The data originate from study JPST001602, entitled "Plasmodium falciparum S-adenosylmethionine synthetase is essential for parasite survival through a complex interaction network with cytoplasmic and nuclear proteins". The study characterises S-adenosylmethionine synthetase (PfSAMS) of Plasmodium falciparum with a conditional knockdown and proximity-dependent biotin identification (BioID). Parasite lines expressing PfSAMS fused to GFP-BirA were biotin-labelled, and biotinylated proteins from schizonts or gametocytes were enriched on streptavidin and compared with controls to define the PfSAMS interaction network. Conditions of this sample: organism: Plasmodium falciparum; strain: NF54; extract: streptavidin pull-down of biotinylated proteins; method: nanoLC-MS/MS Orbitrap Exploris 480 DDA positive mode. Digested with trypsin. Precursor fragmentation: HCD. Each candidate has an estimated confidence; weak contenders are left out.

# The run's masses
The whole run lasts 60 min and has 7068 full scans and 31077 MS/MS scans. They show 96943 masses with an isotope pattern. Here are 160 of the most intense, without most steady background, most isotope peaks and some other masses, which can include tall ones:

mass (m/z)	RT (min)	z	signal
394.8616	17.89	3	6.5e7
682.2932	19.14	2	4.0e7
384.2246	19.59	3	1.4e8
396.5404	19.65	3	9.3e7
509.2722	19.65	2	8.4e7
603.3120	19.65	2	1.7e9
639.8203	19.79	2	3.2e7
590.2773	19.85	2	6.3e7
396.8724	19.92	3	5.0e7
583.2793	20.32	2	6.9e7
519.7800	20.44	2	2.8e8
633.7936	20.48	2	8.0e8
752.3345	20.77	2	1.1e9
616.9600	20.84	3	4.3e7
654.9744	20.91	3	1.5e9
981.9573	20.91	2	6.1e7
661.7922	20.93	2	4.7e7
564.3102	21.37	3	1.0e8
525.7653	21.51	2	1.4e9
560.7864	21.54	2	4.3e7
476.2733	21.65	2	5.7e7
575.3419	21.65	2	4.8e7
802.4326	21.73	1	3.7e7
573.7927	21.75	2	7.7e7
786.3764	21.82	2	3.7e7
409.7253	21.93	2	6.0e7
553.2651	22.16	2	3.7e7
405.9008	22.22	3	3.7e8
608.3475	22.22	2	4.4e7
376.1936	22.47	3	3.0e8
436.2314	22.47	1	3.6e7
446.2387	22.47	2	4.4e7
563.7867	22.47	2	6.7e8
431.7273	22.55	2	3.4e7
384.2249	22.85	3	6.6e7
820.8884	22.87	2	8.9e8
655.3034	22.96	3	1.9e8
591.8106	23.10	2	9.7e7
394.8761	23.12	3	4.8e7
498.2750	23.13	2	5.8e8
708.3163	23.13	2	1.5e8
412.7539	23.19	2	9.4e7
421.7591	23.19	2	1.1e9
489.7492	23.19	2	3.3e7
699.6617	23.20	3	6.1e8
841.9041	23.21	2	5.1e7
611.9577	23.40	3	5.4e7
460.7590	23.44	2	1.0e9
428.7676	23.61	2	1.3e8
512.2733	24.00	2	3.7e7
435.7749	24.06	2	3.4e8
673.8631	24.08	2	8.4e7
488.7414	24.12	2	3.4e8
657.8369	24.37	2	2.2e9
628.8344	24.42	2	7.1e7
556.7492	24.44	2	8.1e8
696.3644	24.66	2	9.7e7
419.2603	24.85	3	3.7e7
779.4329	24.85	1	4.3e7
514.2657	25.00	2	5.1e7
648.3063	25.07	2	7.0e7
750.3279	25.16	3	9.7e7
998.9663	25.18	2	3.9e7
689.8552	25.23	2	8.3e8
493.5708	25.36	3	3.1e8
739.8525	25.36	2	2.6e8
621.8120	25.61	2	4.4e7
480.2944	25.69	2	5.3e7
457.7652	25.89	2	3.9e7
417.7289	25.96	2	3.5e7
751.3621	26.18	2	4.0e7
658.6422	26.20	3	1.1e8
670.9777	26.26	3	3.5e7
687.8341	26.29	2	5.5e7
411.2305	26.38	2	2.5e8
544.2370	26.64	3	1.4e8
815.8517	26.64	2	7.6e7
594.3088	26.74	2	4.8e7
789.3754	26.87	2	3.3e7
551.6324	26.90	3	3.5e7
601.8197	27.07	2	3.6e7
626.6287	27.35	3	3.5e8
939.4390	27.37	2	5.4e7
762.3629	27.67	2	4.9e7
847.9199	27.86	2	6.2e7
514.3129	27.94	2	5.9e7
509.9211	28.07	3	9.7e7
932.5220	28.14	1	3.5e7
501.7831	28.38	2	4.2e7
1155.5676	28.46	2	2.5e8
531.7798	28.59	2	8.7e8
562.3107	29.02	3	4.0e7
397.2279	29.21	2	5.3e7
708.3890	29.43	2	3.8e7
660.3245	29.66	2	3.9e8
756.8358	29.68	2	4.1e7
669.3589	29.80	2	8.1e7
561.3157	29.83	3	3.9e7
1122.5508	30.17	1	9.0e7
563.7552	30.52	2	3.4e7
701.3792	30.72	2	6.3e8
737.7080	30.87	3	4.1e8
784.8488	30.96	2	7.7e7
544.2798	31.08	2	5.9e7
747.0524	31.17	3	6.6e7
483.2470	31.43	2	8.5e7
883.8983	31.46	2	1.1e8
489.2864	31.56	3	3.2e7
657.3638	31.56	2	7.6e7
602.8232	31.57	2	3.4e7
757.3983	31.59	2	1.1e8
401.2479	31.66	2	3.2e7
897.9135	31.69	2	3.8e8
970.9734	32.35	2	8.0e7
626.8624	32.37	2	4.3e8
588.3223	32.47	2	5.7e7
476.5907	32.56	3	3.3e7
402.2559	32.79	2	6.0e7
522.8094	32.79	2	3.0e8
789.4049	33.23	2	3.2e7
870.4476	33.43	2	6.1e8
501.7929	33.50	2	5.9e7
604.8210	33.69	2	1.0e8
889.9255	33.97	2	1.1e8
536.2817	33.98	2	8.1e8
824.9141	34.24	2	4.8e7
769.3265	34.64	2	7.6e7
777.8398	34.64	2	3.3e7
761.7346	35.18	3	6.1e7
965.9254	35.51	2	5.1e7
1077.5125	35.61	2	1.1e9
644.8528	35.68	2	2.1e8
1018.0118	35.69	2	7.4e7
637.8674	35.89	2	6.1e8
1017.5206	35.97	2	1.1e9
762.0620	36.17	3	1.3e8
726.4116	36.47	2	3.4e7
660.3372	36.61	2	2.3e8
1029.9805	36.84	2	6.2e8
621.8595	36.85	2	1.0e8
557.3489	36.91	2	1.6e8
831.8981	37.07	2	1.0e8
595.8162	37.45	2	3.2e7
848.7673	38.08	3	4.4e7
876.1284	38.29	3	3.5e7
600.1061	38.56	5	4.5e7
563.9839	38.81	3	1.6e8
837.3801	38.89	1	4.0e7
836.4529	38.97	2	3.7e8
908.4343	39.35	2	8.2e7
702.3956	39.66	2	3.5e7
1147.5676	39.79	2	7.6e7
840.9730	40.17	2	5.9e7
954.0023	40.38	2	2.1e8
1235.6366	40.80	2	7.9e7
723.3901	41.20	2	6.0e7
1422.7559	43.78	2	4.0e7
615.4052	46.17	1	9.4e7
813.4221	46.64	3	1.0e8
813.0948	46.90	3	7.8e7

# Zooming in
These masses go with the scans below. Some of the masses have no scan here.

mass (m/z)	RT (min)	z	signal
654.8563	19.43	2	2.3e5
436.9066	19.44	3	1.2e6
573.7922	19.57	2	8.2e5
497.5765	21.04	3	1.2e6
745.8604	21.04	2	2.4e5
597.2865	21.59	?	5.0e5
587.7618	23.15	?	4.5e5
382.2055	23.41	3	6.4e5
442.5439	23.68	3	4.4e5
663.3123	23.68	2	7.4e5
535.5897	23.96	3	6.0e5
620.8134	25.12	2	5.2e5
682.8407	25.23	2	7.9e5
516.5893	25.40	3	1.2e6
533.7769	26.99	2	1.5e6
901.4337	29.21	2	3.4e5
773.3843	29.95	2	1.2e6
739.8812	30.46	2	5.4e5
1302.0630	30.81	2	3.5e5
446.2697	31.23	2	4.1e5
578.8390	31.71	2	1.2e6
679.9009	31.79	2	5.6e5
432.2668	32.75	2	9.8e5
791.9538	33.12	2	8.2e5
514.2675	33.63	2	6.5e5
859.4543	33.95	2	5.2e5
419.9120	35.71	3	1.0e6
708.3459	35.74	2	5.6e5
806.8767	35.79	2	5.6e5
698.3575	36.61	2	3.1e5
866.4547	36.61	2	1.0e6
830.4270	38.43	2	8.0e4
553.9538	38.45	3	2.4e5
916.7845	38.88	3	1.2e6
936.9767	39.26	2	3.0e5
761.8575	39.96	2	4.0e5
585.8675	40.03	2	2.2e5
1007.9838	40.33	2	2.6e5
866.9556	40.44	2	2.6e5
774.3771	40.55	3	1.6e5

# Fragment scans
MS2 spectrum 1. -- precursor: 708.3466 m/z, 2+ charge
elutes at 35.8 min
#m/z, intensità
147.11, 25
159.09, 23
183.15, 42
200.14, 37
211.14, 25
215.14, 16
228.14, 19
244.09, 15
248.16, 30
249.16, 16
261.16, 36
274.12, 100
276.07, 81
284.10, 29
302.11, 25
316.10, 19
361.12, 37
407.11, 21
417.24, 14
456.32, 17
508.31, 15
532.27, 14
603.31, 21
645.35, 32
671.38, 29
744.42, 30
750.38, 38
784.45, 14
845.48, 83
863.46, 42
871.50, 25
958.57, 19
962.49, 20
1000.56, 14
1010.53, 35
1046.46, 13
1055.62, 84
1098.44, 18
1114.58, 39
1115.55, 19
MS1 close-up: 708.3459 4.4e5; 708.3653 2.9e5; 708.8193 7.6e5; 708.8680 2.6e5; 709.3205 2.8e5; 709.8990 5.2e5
Call: DWNESIYFITK
Confidence in the match: high, 99%
Peak assignments:
147.11,y1
159.09,Imm-W
248.16,y2
274.12,a2
284.10,b2-H2O
302.11,b2
508.31,y4
671.38,y5
784.45,y6
871.50,y7
1114.58,y9
Looks chimeric with: DC[Carbamidomethyl]MFLFNVENK, 2+, precursor 708.82. Ions: y2 261.16, b2 276.07, b3 407.11, y5 603.31, y6 750.38, y7 863.46, y8 1010.53

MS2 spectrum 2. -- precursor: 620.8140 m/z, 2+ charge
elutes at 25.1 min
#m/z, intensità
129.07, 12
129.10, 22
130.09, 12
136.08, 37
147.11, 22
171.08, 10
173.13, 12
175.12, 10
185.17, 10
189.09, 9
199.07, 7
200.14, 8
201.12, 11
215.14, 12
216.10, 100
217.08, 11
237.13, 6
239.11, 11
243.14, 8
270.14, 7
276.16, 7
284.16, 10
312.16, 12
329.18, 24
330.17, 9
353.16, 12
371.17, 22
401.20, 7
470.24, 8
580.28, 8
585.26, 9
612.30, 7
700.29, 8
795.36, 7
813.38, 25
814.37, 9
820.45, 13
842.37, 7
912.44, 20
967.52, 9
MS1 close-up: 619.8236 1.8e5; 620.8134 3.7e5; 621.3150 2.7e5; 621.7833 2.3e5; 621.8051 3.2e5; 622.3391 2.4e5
Call: TNIVLDDVHTN
Confidence in the match: high, 99%
Peak assignments:
199.07,b2-NH3
216.10,b2
217.08,y2-NH3
237.13,internal-VH
239.11,internal-HT
312.16,b3-NH3
329.18,b3
353.16,y3-H2O
371.17,y3
470.24,y4
585.26,y5
612.30,p-NH3^2
700.29,y6
813.38,y7
912.44,y8

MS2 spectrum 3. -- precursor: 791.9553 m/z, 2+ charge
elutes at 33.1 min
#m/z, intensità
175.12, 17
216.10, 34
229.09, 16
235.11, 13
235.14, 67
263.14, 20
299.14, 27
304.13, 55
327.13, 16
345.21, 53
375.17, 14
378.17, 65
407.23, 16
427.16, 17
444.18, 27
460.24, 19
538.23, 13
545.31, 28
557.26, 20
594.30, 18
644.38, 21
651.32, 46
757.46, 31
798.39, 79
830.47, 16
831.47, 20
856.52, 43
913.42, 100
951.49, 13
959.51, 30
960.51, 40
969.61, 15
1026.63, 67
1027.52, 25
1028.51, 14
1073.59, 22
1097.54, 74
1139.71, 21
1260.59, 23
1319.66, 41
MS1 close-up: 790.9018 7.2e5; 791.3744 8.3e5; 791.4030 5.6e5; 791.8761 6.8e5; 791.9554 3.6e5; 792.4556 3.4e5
Call: NTNNIGIVLVNNGLK
Confidence in the match: high, 99%
Peak assignments:
216.10,b2
427.16,b4-NH3
444.18,b4
545.31,y5
557.26,b5
644.38,y6
757.46,y7
856.52,y8
969.61,y9
1026.63,y10
1139.71,y11
Looks chimeric with: GTYYAIDFGGTNFR, 2+, precursor 791.37. Ions: y1 175.12, y5 594.30, y6 651.32, y7 798.39, y8 913.42, y10 1097.54

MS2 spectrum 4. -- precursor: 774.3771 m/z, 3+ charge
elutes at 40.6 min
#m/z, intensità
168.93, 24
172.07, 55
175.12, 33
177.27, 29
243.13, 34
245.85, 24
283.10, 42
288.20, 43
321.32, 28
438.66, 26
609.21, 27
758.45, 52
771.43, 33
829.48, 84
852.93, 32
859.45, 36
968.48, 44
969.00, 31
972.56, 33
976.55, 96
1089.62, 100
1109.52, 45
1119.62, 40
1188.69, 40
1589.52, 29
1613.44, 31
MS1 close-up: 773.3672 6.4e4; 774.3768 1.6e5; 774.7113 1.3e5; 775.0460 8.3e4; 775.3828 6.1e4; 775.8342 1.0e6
Call: NGNTDDYSEHVLFAEVLELR
Confidence in the match: fairly high, 90%
Peak assignments:
172.07,b2
175.12,y1
288.20,y2
758.45,y6
771.43,y13^2
829.48,y7
976.55,y8
1089.62,y9
1188.69,y10

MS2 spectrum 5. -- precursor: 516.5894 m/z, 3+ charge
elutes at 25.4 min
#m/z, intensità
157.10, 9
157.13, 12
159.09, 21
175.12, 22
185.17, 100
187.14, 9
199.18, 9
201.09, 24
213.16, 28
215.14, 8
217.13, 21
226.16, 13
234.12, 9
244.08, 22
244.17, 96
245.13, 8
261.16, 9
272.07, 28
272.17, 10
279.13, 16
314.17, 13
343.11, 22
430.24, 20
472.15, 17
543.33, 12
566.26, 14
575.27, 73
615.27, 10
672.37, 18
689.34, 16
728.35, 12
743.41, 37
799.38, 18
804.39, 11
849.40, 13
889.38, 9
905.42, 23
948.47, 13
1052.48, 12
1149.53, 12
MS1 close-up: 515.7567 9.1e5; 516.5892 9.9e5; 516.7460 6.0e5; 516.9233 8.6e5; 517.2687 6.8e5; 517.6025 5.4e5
Call: LVADPFTDHYQNK
Confidence in the match: high, 99%
Peak assignments:
185.17,a2
213.16,b2
261.16,y2
566.26,y9-H2O^2
575.27,y9^2
689.34,y5
905.42,y7
1052.48,y8
1149.53,y9
Looks chimeric with: EC[Carbamidomethyl]AELWPK, 2+, precursor 516.75. Ions: y2 244.17, y3 430.24, y4 543.33, y5 672.37, y6 743.41

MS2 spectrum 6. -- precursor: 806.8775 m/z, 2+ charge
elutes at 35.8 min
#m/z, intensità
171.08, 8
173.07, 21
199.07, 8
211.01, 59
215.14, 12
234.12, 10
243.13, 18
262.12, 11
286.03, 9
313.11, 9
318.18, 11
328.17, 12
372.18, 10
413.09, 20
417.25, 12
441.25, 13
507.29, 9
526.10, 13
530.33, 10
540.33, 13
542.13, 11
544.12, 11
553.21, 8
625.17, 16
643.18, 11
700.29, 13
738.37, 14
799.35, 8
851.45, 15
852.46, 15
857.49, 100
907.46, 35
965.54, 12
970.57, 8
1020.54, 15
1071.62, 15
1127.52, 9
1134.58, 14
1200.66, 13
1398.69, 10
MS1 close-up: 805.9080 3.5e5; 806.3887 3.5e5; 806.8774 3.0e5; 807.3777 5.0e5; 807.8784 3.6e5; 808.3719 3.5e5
Call: unknown

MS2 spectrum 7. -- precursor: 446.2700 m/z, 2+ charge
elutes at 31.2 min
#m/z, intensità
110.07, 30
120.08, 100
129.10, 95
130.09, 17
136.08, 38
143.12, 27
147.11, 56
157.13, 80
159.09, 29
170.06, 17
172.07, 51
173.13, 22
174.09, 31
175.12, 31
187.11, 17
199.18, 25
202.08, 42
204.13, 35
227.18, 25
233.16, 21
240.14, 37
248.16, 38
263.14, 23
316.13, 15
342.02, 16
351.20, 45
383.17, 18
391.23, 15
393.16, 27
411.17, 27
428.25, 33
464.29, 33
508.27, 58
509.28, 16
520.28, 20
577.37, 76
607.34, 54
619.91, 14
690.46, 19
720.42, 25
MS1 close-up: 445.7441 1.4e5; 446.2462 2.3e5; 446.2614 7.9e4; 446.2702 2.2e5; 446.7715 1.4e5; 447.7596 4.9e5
Call: NSIILFGK
Confidence in the match: high, 99%
Peak assignments:
120.08,Imm-F
129.10,y1-H2O
130.09,y1-NH3
147.11,y1
174.09,a2
187.11,y2-NH3
202.08,b2
204.13,y2
351.20,y3
428.25,b4
464.29,y4
577.37,y5
690.46,y6

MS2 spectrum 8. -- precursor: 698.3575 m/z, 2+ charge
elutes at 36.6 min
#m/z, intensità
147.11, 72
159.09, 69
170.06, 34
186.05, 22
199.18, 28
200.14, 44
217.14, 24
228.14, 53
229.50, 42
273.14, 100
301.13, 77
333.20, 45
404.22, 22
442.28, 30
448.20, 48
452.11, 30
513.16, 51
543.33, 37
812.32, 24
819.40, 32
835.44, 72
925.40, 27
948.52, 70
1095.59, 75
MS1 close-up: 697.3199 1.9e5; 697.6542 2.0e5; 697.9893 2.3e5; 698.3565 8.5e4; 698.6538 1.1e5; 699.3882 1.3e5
Call: NWFLYETPGIR
Confidence in the match: fairly high, 95%
Peak assignments:
159.09,Imm-W
273.14,a2
301.13,b2
442.28,y4
448.20,b3
543.33,y5
835.44,y7
948.52,y8
1095.59,y9

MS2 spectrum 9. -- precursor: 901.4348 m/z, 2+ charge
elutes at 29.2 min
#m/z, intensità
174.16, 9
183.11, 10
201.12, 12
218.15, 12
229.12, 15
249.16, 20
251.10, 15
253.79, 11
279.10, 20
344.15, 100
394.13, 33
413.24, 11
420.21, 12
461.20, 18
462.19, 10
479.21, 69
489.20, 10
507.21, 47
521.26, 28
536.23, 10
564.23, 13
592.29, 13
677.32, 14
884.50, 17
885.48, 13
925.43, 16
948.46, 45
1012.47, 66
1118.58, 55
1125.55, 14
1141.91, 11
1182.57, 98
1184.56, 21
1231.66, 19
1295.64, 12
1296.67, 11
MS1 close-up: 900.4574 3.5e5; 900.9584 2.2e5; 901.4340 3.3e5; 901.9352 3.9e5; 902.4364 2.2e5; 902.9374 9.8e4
Call: IDDYIGISM[Oxidation]SGITSDAK
Confidence in the match: high, 99%
Peak assignments:
201.12,a2
218.15,y2
229.12,b2
251.10,internal-DY-CO
279.10,internal-DY
344.15,b3
394.13,internal-DDY
420.21,y4
479.21,a4
489.20,b4-H2O
507.21,b4
521.26,y5
677.32,b6
925.43,y9
948.46,y10-CH4SO
1012.47,y10
1118.58,y12-CH4SO
1125.55,y11
1182.57,y12
1231.66,y13-CH4SO
1295.64,y13

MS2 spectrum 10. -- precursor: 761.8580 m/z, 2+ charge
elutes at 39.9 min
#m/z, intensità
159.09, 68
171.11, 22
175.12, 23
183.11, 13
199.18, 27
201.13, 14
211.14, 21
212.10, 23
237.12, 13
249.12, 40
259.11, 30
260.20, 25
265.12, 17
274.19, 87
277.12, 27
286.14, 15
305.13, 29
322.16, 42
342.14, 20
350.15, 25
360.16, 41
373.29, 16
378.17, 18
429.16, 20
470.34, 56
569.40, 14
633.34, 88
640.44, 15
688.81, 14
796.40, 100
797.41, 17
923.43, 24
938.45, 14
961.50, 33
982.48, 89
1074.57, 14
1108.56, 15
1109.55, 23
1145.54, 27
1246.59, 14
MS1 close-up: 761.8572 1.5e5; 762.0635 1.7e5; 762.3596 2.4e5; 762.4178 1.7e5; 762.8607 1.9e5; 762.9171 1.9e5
Call: EFTYWYPFDVR
Confidence in the match: high, 99%
Peak assignments:
159.09,Imm-W
175.12,y1
237.12,internal-TY-CO
249.12,a2
259.11,b2-H2O
265.12,internal-TY
274.19,y2
277.12,b2
322.16,internal-YW-CO
350.15,internal-YW
360.16,b3-H2O
378.17,b3
633.34,y5
688.81,y10-NH3^2
796.40,y6
982.48,y7
1145.54,y8
1246.59,y9

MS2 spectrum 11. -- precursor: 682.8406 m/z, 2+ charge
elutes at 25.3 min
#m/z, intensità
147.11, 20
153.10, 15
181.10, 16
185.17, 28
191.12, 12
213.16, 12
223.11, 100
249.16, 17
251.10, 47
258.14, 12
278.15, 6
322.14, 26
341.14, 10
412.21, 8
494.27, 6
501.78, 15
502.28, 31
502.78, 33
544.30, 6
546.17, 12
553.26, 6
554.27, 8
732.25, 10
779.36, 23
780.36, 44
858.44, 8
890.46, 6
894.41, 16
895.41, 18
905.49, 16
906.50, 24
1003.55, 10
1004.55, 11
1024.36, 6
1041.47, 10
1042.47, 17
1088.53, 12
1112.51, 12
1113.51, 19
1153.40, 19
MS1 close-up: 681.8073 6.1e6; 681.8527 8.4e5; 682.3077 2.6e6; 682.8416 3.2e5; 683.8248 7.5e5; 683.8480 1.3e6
Call: YLTESGIYQYK
Confidence in the match: fairly high, 90%
Peak assignments:
147.11,y1
249.16,a2
858.44,y7
1088.53,y9

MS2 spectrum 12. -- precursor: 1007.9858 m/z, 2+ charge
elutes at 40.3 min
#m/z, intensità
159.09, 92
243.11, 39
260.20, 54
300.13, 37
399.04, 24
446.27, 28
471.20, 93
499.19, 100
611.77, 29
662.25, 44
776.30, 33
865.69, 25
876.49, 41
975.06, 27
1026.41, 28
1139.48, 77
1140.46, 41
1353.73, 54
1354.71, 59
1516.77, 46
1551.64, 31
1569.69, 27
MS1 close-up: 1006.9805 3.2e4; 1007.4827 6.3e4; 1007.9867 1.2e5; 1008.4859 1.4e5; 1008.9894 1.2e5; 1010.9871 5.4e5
Call: [Gln->pyro-Glu]-QSYHYNSYITLSEWLK
Confidence in the match: fairly high, 90%
Peak assignments:
159.09,Imm-W
260.20,y2
446.27,y3
471.20,a4
499.19,b4
611.77,b10-H2O^2
662.25,b5
776.30,b6
876.49,y7
1139.48,b9
1516.77,y12
1569.69,b13

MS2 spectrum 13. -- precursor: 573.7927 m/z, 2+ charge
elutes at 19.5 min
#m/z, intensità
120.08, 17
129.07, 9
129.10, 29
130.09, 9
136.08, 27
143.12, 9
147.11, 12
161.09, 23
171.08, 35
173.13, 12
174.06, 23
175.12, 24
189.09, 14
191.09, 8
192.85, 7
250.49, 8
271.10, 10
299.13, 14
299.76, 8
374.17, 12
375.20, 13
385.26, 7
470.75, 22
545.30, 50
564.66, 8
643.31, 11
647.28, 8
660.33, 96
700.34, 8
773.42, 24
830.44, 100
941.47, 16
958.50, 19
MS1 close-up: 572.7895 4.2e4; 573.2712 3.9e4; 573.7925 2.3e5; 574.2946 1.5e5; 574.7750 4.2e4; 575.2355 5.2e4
Call: STQGLDGLAER
Confidence in the match: high, 99%
Peak assignments:
161.09,a2
171.08,b2-H2O
175.12,y1
189.09,b2
299.13,b3-H2O
374.17,b4
375.20,y3
470.75,y9-H2O^2
545.30,y5
643.31,y6-NH3
660.33,y6
773.42,y7
830.44,y8
941.47,y9-NH3
958.50,y9

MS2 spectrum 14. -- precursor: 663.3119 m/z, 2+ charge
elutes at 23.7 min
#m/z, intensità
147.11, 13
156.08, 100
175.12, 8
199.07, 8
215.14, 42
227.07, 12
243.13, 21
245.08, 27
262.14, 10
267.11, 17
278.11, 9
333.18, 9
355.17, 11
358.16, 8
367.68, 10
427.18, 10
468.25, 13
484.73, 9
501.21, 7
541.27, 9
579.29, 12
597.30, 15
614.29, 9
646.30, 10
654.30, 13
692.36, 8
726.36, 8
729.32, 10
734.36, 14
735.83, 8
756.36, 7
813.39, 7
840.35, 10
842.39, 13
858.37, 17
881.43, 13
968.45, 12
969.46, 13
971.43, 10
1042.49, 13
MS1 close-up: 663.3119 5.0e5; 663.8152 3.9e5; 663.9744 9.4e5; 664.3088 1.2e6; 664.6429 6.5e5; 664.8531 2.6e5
Call: EDISFHEIAQH
Confidence in the match: high, 99%
Peak assignments:
156.08,y1
215.14,internal-EI-CO
227.07,b2-H2O
243.13,internal-EI
245.08,b2
267.11,y2-NH3
355.17,y3
358.16,b3
367.68,y6^2
427.18,b4-H2O
468.25,y4
484.73,y8^2
501.21,internal-SFHE
541.27,y9^2
579.29,y5-H2O
597.30,y5
654.30,p-H2O^2
729.32,b6
734.36,y6
840.35,b7-H2O
858.37,b7
881.43,y7
968.45,y8
971.43,b8
1042.49,b9

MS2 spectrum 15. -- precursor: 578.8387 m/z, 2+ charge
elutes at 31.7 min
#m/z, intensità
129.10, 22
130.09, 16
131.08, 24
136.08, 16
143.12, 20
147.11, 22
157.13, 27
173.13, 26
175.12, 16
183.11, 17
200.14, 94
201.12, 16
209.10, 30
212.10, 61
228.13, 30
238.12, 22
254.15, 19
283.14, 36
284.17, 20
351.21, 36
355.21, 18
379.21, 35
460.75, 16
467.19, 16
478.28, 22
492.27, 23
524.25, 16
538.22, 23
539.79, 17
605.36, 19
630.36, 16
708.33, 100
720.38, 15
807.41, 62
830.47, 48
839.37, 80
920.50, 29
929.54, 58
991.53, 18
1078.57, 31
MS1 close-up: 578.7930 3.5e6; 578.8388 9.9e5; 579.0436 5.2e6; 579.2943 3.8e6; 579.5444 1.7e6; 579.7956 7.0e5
Call: NIVSIVNIER
Confidence in the match: fairly high, 90%
Peak assignments:
175.12,y1
200.14,a2
228.13,b2
630.36,y5
830.47,y7
929.54,y8

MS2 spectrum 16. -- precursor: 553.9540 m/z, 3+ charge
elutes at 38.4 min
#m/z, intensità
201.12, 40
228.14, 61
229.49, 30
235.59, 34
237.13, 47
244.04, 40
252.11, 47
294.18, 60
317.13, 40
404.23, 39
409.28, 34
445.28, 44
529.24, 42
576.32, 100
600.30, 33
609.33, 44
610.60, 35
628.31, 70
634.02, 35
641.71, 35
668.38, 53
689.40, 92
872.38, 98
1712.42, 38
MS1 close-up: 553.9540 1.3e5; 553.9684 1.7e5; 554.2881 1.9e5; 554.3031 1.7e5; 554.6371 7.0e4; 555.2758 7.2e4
Call: VHYEVEDVIMNALK
Confidence in the match: high, 99%
Peak assignments:
237.13,b2
317.13,internal-MNA
445.28,y4
529.24,b4
576.32,y5
628.31,b5
689.40,y6
872.38,b7

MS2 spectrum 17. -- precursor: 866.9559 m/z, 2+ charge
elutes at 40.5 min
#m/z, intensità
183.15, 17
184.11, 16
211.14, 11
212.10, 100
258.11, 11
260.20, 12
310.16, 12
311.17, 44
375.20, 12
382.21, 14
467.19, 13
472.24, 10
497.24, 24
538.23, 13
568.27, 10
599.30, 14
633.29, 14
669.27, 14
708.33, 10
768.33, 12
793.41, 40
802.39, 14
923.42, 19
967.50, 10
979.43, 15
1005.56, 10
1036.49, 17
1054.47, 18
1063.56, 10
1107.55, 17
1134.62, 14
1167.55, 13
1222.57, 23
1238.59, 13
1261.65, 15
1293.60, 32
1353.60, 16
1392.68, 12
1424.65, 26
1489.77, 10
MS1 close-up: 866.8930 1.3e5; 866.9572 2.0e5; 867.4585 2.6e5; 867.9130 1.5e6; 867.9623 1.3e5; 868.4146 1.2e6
Call: FPK[Biotin]EEINELFLK
Confidence in the match: low, 40%
Runners-up: anything else (low, 60%)
Peak assignments:
260.20,y2
599.30,b3
793.41,y11^2
1005.56,y8
1134.62,y9

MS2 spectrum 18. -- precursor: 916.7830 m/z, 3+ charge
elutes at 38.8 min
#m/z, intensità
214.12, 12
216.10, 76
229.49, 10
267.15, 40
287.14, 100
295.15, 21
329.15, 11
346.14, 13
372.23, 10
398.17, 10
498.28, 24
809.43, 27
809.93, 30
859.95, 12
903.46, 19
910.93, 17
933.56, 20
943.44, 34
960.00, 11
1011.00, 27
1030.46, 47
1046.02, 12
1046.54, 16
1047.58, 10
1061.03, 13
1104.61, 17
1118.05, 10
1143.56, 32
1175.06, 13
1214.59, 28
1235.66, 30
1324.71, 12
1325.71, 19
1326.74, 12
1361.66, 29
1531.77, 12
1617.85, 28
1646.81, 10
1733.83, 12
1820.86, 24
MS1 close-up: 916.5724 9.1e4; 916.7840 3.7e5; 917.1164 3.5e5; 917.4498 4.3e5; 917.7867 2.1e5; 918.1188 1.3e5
Call: SQAINDVSISSDGLFALSGSWDHSVR
Confidence in the match: high, 99%
Peak assignments:
216.10,b2
287.14,b3
329.15,internal-NDV
498.28,y4
910.93,y17^2
943.44,y8
1011.00,y19^2
1030.46,y9
1143.56,y10
1175.06,y22^2
1214.59,y11
1361.66,y12
1531.77,y14
1733.83,y16
1820.86,y17

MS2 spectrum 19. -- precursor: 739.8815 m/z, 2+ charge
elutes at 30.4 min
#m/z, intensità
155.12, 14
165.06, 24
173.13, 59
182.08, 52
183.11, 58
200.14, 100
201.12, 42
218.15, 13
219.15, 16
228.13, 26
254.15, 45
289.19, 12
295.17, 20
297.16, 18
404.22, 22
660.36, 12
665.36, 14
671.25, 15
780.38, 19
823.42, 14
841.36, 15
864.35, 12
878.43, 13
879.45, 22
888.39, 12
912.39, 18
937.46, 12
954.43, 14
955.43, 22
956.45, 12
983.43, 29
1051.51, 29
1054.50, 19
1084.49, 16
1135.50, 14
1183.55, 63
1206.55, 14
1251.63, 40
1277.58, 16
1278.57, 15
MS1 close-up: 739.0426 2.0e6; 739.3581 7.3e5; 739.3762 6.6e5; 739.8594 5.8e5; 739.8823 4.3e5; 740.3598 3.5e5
Call: NISINNYGDDLIK
Confidence in the match: fairly high, 90%
Peak assignments:
200.14,a2
228.13,b2
297.16,b3-H2O
660.36,y6
823.42,y7
937.46,y8
1051.51,y9
1251.63,y11

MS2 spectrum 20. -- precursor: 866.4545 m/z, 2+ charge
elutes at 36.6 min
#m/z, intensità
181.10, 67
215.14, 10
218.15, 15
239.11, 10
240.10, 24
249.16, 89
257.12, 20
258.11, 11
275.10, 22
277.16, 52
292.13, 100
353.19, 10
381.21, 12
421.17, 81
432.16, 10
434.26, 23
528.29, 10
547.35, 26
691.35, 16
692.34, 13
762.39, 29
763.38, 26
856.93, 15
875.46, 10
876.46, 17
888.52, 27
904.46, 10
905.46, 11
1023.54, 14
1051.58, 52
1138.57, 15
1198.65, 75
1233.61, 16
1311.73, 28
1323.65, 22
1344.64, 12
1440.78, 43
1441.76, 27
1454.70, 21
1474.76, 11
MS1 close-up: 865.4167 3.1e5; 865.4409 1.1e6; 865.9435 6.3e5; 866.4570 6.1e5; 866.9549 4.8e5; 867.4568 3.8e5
Call: YQEIFYNNILTSVK
Confidence in the match: high, 99%
Peak assignments:
215.14,internal-LT
240.10,internal-QE-H2O
258.11,internal-QE
275.10,b2-NH3
292.13,b2
421.17,b3
434.26,y4
547.35,y5
888.52,y8
1051.58,y9
1198.65,y10
1311.73,y11
1440.78,y12

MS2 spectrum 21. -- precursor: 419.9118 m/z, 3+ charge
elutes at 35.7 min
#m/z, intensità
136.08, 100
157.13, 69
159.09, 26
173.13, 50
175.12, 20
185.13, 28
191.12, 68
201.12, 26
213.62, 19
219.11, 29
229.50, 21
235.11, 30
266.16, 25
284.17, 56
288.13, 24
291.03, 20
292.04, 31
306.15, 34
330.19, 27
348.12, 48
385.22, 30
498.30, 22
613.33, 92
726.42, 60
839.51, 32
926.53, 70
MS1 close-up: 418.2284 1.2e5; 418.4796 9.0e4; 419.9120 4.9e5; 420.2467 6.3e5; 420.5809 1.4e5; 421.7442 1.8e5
Call: IAFSLIDLTHK
Confidence in the match: high, 99%
Peak assignments:
157.13,a2
173.13,internal-SL-CO
185.13,b2
191.12,internal-AF-CO
201.12,internal-SL
219.11,internal-AF
235.11,internal-FS
266.16,y2-H2O
284.17,y2
306.15,internal-AFS
385.22,y3
498.30,y4
613.33,y5
726.42,y6
839.51,y7
926.53,y8

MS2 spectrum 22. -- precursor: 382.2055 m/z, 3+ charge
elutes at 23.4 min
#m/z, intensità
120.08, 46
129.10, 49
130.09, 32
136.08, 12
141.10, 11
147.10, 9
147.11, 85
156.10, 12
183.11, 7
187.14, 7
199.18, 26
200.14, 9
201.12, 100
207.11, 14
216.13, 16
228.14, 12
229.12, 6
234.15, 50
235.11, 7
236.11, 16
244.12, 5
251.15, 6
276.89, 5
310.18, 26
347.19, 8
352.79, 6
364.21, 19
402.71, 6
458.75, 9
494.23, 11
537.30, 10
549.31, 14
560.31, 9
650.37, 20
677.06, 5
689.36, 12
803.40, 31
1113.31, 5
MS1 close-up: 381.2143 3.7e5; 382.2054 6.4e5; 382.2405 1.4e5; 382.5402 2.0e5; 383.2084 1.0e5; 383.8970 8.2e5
Call: DIINEHIYK
Confidence in the match: high, 99%
Peak assignments:
129.10,y1-H2O
130.09,y1-NH3
136.08,Imm-Y
147.11,y1
200.14,internal-IN-CO
201.12,a2
228.14,internal-IN
229.12,b2
251.15,internal-HI
310.18,y2
458.75,y7^2
494.23,internal-INEH
560.31,y4
689.36,y5
803.40,y6

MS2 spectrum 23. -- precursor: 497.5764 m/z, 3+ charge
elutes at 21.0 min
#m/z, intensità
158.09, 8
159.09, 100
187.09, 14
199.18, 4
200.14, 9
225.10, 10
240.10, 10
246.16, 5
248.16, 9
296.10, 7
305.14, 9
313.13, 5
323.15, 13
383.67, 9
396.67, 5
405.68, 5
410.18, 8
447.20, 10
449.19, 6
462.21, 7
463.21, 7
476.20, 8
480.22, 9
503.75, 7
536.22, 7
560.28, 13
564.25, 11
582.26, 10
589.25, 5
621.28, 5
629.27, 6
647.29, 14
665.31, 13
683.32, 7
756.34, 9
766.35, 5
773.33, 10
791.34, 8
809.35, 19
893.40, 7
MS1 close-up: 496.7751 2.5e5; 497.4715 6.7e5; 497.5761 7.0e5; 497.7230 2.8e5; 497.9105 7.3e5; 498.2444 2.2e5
Call: EQNILHEYSETK
Confidence in the match: fairly high, 90%
Peak assignments:
240.10,b2-H2O
248.16,y2
447.20,y7^2
503.75,y8^2
560.28,y9^2
756.34,y6
893.40,y7

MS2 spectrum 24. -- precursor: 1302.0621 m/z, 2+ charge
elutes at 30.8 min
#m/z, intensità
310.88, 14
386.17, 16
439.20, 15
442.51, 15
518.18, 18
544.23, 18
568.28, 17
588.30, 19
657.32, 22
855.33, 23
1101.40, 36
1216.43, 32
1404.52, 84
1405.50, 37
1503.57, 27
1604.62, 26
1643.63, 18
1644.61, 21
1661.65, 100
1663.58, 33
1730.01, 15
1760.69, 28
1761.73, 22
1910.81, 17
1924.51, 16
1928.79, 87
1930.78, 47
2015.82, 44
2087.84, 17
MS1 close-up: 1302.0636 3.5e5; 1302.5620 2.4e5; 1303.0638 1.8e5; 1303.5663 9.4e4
Call: GISTSAASPAVGTVGMDMDEDDDFSK
Confidence in the match: fairly high, 90%
Peak assignments:
588.30,b7
657.32,b8-H2O
855.33,y7
1101.40,y9
1216.43,y10
1503.57,y13
1604.62,y14
1643.63,y15-H2O
1644.61,y15-NH3
1661.65,y15
1760.69,y16
1910.81,y18-H2O
1928.79,y18
2015.82,y19

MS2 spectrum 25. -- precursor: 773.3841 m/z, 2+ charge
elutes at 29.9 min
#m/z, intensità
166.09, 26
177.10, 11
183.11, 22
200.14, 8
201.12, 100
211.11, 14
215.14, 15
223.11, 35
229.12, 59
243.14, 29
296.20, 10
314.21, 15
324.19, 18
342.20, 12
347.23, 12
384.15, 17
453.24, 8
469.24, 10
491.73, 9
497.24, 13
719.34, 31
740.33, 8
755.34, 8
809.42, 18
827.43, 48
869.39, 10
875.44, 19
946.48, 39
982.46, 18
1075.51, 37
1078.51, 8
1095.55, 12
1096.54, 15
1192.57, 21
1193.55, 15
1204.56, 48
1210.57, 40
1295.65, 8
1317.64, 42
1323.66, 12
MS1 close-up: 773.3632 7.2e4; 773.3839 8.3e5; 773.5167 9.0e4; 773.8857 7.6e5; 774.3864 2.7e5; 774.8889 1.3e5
Call: EVLEEARPGDNIGF
Confidence in the match: high, 99%
Peak assignments:
166.09,y1
201.12,a2
211.11,b2-H2O
215.14,internal-LE-CO
223.11,y2
229.12,b2
243.14,internal-LE
314.21,a3
324.19,b3-H2O
342.20,b3
384.15,internal-PGDN
453.24,b4-H2O
497.24,internal-PGDNI
719.34,y7
809.42,b7-H2O
827.43,b7
875.44,y8
946.48,y9
1075.51,y10
1096.54,b10
1193.55,b11-NH3
1204.56,y11
1210.57,b11
1317.64,y12
1323.66,b12

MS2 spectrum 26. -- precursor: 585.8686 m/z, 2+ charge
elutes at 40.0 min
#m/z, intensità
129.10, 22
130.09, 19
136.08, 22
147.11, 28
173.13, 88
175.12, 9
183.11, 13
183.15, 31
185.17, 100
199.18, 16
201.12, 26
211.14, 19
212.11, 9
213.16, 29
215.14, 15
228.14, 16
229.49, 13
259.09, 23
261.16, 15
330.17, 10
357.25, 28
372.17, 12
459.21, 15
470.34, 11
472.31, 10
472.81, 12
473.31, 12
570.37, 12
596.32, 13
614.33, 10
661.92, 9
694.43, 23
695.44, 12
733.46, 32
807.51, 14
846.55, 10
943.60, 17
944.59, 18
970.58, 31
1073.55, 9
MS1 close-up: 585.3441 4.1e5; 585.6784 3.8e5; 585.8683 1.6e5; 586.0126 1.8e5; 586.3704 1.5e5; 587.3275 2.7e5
Call: LNPLFIVINK
Confidence in the match: high, 99%
Peak assignments:
129.10,y1-H2O
130.09,y1-NH3
147.11,y1
228.14,b2
261.16,y2
472.31,y8^2
472.81,y8^2+i
473.31,y4
733.46,y6
846.55,y7
943.60,y8
Looks chimeric with: IVSIEEIYLHSLPIK, 3+, precursor 585.34. Ions: b2 213.16, y3 357.25, y4 470.34, y6 694.43, y7 807.51, y8 970.58

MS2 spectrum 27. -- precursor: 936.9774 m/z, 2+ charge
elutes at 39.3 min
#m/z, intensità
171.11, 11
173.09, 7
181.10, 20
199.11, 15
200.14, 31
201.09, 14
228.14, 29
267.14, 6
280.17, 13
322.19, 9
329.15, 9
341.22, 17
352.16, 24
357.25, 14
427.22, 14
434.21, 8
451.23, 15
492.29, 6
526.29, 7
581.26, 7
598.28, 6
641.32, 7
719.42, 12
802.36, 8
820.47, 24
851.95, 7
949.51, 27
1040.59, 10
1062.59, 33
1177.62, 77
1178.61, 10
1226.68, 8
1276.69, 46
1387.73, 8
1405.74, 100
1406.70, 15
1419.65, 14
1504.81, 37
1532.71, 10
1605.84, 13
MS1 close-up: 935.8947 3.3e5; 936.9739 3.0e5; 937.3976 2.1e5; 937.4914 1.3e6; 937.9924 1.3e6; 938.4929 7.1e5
Call: NIIINQDFLTDEYFK
Confidence in the match: fairly high, 90%
Peak assignments:
200.14,a2
228.14,b2
341.22,b3
802.36,y6
1419.65,y11
1532.71,y12
Looks chimeric with: GNPTVEVDLETNLGIFR, 2+, precursor 937.49. Ions: y2 322.19, y4 492.29, b6 598.28, y6 719.42, y7 820.47, y8 949.51, y9 1062.59, y10 1177.62, y11 1276.69, y12 1405.74, y13 1504.81

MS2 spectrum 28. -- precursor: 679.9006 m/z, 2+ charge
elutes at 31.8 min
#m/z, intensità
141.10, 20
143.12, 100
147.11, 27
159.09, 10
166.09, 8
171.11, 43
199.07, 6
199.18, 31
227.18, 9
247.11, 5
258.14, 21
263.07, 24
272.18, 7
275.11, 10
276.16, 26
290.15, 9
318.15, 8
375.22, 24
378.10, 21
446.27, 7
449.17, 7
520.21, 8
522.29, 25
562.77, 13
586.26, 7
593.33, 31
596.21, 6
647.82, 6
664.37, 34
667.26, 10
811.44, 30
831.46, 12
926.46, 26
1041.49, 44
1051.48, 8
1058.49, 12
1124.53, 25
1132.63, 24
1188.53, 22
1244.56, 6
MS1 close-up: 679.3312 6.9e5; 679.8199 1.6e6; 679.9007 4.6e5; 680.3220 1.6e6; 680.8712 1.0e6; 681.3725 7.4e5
Call: LISTIQELNSIK
Confidence in the match: fairly high, 90%
Peak assignments:
147.11,y1
199.18,a2
227.18,b2
831.46,y7
1132.63,y10
Looks chimeric with: AVM[Oxidation]DDFAAFVEK, 2+, precursor 679.82. Ions: b2 171.11, y2 276.16, b3 318.15, y3 375.22, y4 522.29, y5 593.33, y6 664.37, y7 811.44, y8 926.46, y9 1041.49, y10 1188.53

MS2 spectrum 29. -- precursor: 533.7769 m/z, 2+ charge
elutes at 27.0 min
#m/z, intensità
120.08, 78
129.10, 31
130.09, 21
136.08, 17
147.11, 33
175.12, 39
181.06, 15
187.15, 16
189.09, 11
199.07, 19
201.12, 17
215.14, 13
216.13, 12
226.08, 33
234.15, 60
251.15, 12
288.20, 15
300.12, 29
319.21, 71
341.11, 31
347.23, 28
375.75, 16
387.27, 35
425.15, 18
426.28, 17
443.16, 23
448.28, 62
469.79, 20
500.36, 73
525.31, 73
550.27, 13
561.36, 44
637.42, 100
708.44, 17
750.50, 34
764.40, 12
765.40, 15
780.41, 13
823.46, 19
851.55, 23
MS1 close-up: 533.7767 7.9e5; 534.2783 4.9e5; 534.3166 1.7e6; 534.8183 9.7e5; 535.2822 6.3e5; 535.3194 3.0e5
Call: ENDFITLSK
Confidence in the match: high, 99%
Peak assignments:
120.08,Imm-F
129.10,y1-H2O
130.09,y1-NH3
147.11,y1
216.13,y2-H2O
226.08,b2-H2O
234.15,y2
341.11,b3-H2O
347.23,y3
448.28,y4
561.36,y5
708.44,y6
823.46,y7

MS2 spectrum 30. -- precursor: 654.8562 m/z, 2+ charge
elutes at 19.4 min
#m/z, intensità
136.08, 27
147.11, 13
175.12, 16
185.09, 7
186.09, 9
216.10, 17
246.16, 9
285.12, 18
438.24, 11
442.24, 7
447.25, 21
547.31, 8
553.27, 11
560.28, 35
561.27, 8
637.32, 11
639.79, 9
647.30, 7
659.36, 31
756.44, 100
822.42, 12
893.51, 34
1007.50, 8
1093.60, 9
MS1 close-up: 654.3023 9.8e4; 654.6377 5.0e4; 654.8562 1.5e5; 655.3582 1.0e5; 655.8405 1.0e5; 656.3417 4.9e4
Call: NTSIHPVINASR
Confidence in the match: fairly high, 90%
Peak assignments:
175.12,y1
186.09,internal-NA
216.10,b2
285.12,b3-H2O
438.24,y8-H2O^2
447.25,y8^2
547.31,y10^2
553.27,b5
756.44,y7
893.51,y8

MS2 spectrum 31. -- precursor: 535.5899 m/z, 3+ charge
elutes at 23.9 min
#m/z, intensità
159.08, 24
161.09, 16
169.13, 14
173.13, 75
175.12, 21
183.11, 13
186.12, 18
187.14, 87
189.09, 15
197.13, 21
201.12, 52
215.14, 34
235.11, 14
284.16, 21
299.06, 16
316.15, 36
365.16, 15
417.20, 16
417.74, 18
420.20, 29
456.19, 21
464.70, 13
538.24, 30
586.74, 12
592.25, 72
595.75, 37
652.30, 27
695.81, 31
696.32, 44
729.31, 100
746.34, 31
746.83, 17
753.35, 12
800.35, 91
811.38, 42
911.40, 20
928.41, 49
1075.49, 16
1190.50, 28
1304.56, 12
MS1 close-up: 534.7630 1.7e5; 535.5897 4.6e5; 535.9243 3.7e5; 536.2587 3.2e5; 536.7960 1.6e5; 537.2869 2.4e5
Call: ITSLDFQAHGDMNR
Confidence in the match: high, 99%
Peak assignments:
161.09,internal-TS-CO
173.13,internal-SL-CO
175.12,y1
183.11,internal-SL-H2O
187.14,a2
189.09,internal-TS
197.13,b2-H2O
201.12,internal-SL
215.14,b2
284.16,b3-H2O
316.15,internal-SLD
365.16,y6^2
417.20,internal-TSLD
420.20,y3
456.19,y8-NH3^2
464.70,y8^2
538.24,y9^2
592.25,y5
595.75,y10^2
652.30,y11^2
695.81,y12^2
696.32,y12^2+i
729.31,y6
746.34,y13^2
800.35,y7
928.41,y8
1075.49,y9
1190.50,y10

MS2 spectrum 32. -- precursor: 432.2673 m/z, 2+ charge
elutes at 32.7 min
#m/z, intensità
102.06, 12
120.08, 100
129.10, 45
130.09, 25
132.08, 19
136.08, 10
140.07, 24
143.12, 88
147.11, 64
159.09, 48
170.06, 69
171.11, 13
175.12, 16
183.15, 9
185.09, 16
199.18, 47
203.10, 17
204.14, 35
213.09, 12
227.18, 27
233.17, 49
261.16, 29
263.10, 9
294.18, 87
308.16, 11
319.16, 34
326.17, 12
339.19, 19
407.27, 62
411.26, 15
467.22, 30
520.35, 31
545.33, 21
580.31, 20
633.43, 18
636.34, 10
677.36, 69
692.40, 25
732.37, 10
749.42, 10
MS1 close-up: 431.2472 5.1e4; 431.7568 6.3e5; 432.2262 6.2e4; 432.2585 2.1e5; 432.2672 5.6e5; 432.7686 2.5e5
Call: ETLIIFK
Confidence in the match: high, 99%
Peak assignments:
102.06,a1
120.08,Imm-F
129.10,y1-H2O
130.09,y1-NH3
147.11,y1
203.10,a2
213.09,b2-H2O
294.18,y2
326.17,b3-H2O
407.27,y3
520.35,y4
633.43,y5

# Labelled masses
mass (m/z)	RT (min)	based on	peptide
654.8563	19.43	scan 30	NTSIHPVINASR
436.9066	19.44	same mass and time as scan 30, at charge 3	NTSIHPVINASR
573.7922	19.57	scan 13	STQGLDGLAER
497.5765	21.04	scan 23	EQNILHEYSETK
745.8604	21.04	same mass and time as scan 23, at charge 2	EQNILHEYSETK
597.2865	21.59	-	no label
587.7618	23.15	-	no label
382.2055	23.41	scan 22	DIINEHIYK
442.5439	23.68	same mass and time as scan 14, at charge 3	EDISFHEIAQH
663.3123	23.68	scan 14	EDISFHEIAQH
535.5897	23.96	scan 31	ITSLDFQAHGDMNR
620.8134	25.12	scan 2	TNIVLDDVHTN
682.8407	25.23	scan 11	YLTESGIYQYK
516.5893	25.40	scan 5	LVADPFTDHYQNK
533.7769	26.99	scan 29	ENDFITLSK
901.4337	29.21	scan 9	IDDYIGISM[Oxidation]SGITSDAK
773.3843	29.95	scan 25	EVLEEARPGDNIGF
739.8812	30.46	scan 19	NISINNYGDDLIK
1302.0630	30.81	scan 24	GISTSAASPAVGTVGMDMDEDDDFSK
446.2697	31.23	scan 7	NSIILFGK
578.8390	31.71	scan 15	NIVSIVNIER
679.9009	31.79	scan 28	LISTIQELNSIK
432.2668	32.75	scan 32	ETLIIFK
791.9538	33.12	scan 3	NTNNIGIVLVNNGLK
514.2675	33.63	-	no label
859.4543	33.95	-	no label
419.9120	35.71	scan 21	IAFSLIDLTHK
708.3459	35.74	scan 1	DWNESIYFITK
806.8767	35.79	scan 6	no label
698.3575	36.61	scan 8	NWFLYETPGIR
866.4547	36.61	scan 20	YQEIFYNNILTSVK
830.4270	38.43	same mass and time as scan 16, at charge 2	VHYEVEDVIMNALK
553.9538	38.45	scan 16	VHYEVEDVIMNALK
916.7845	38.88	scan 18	SQAINDVSISSDGLFALSGSWDHSVR
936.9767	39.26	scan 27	NIIINQDFLTDEYFK
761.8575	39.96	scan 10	EFTYWYPFDVR
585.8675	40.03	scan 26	LNPLFIVINK
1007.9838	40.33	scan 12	[Gln->pyro-Glu]-QSYHYNSYITLSEWLK
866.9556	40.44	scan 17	FPK[Biotin]EEINELFLK (only a guess)
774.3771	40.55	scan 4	NGNTDDYSEHVLFAEVLELR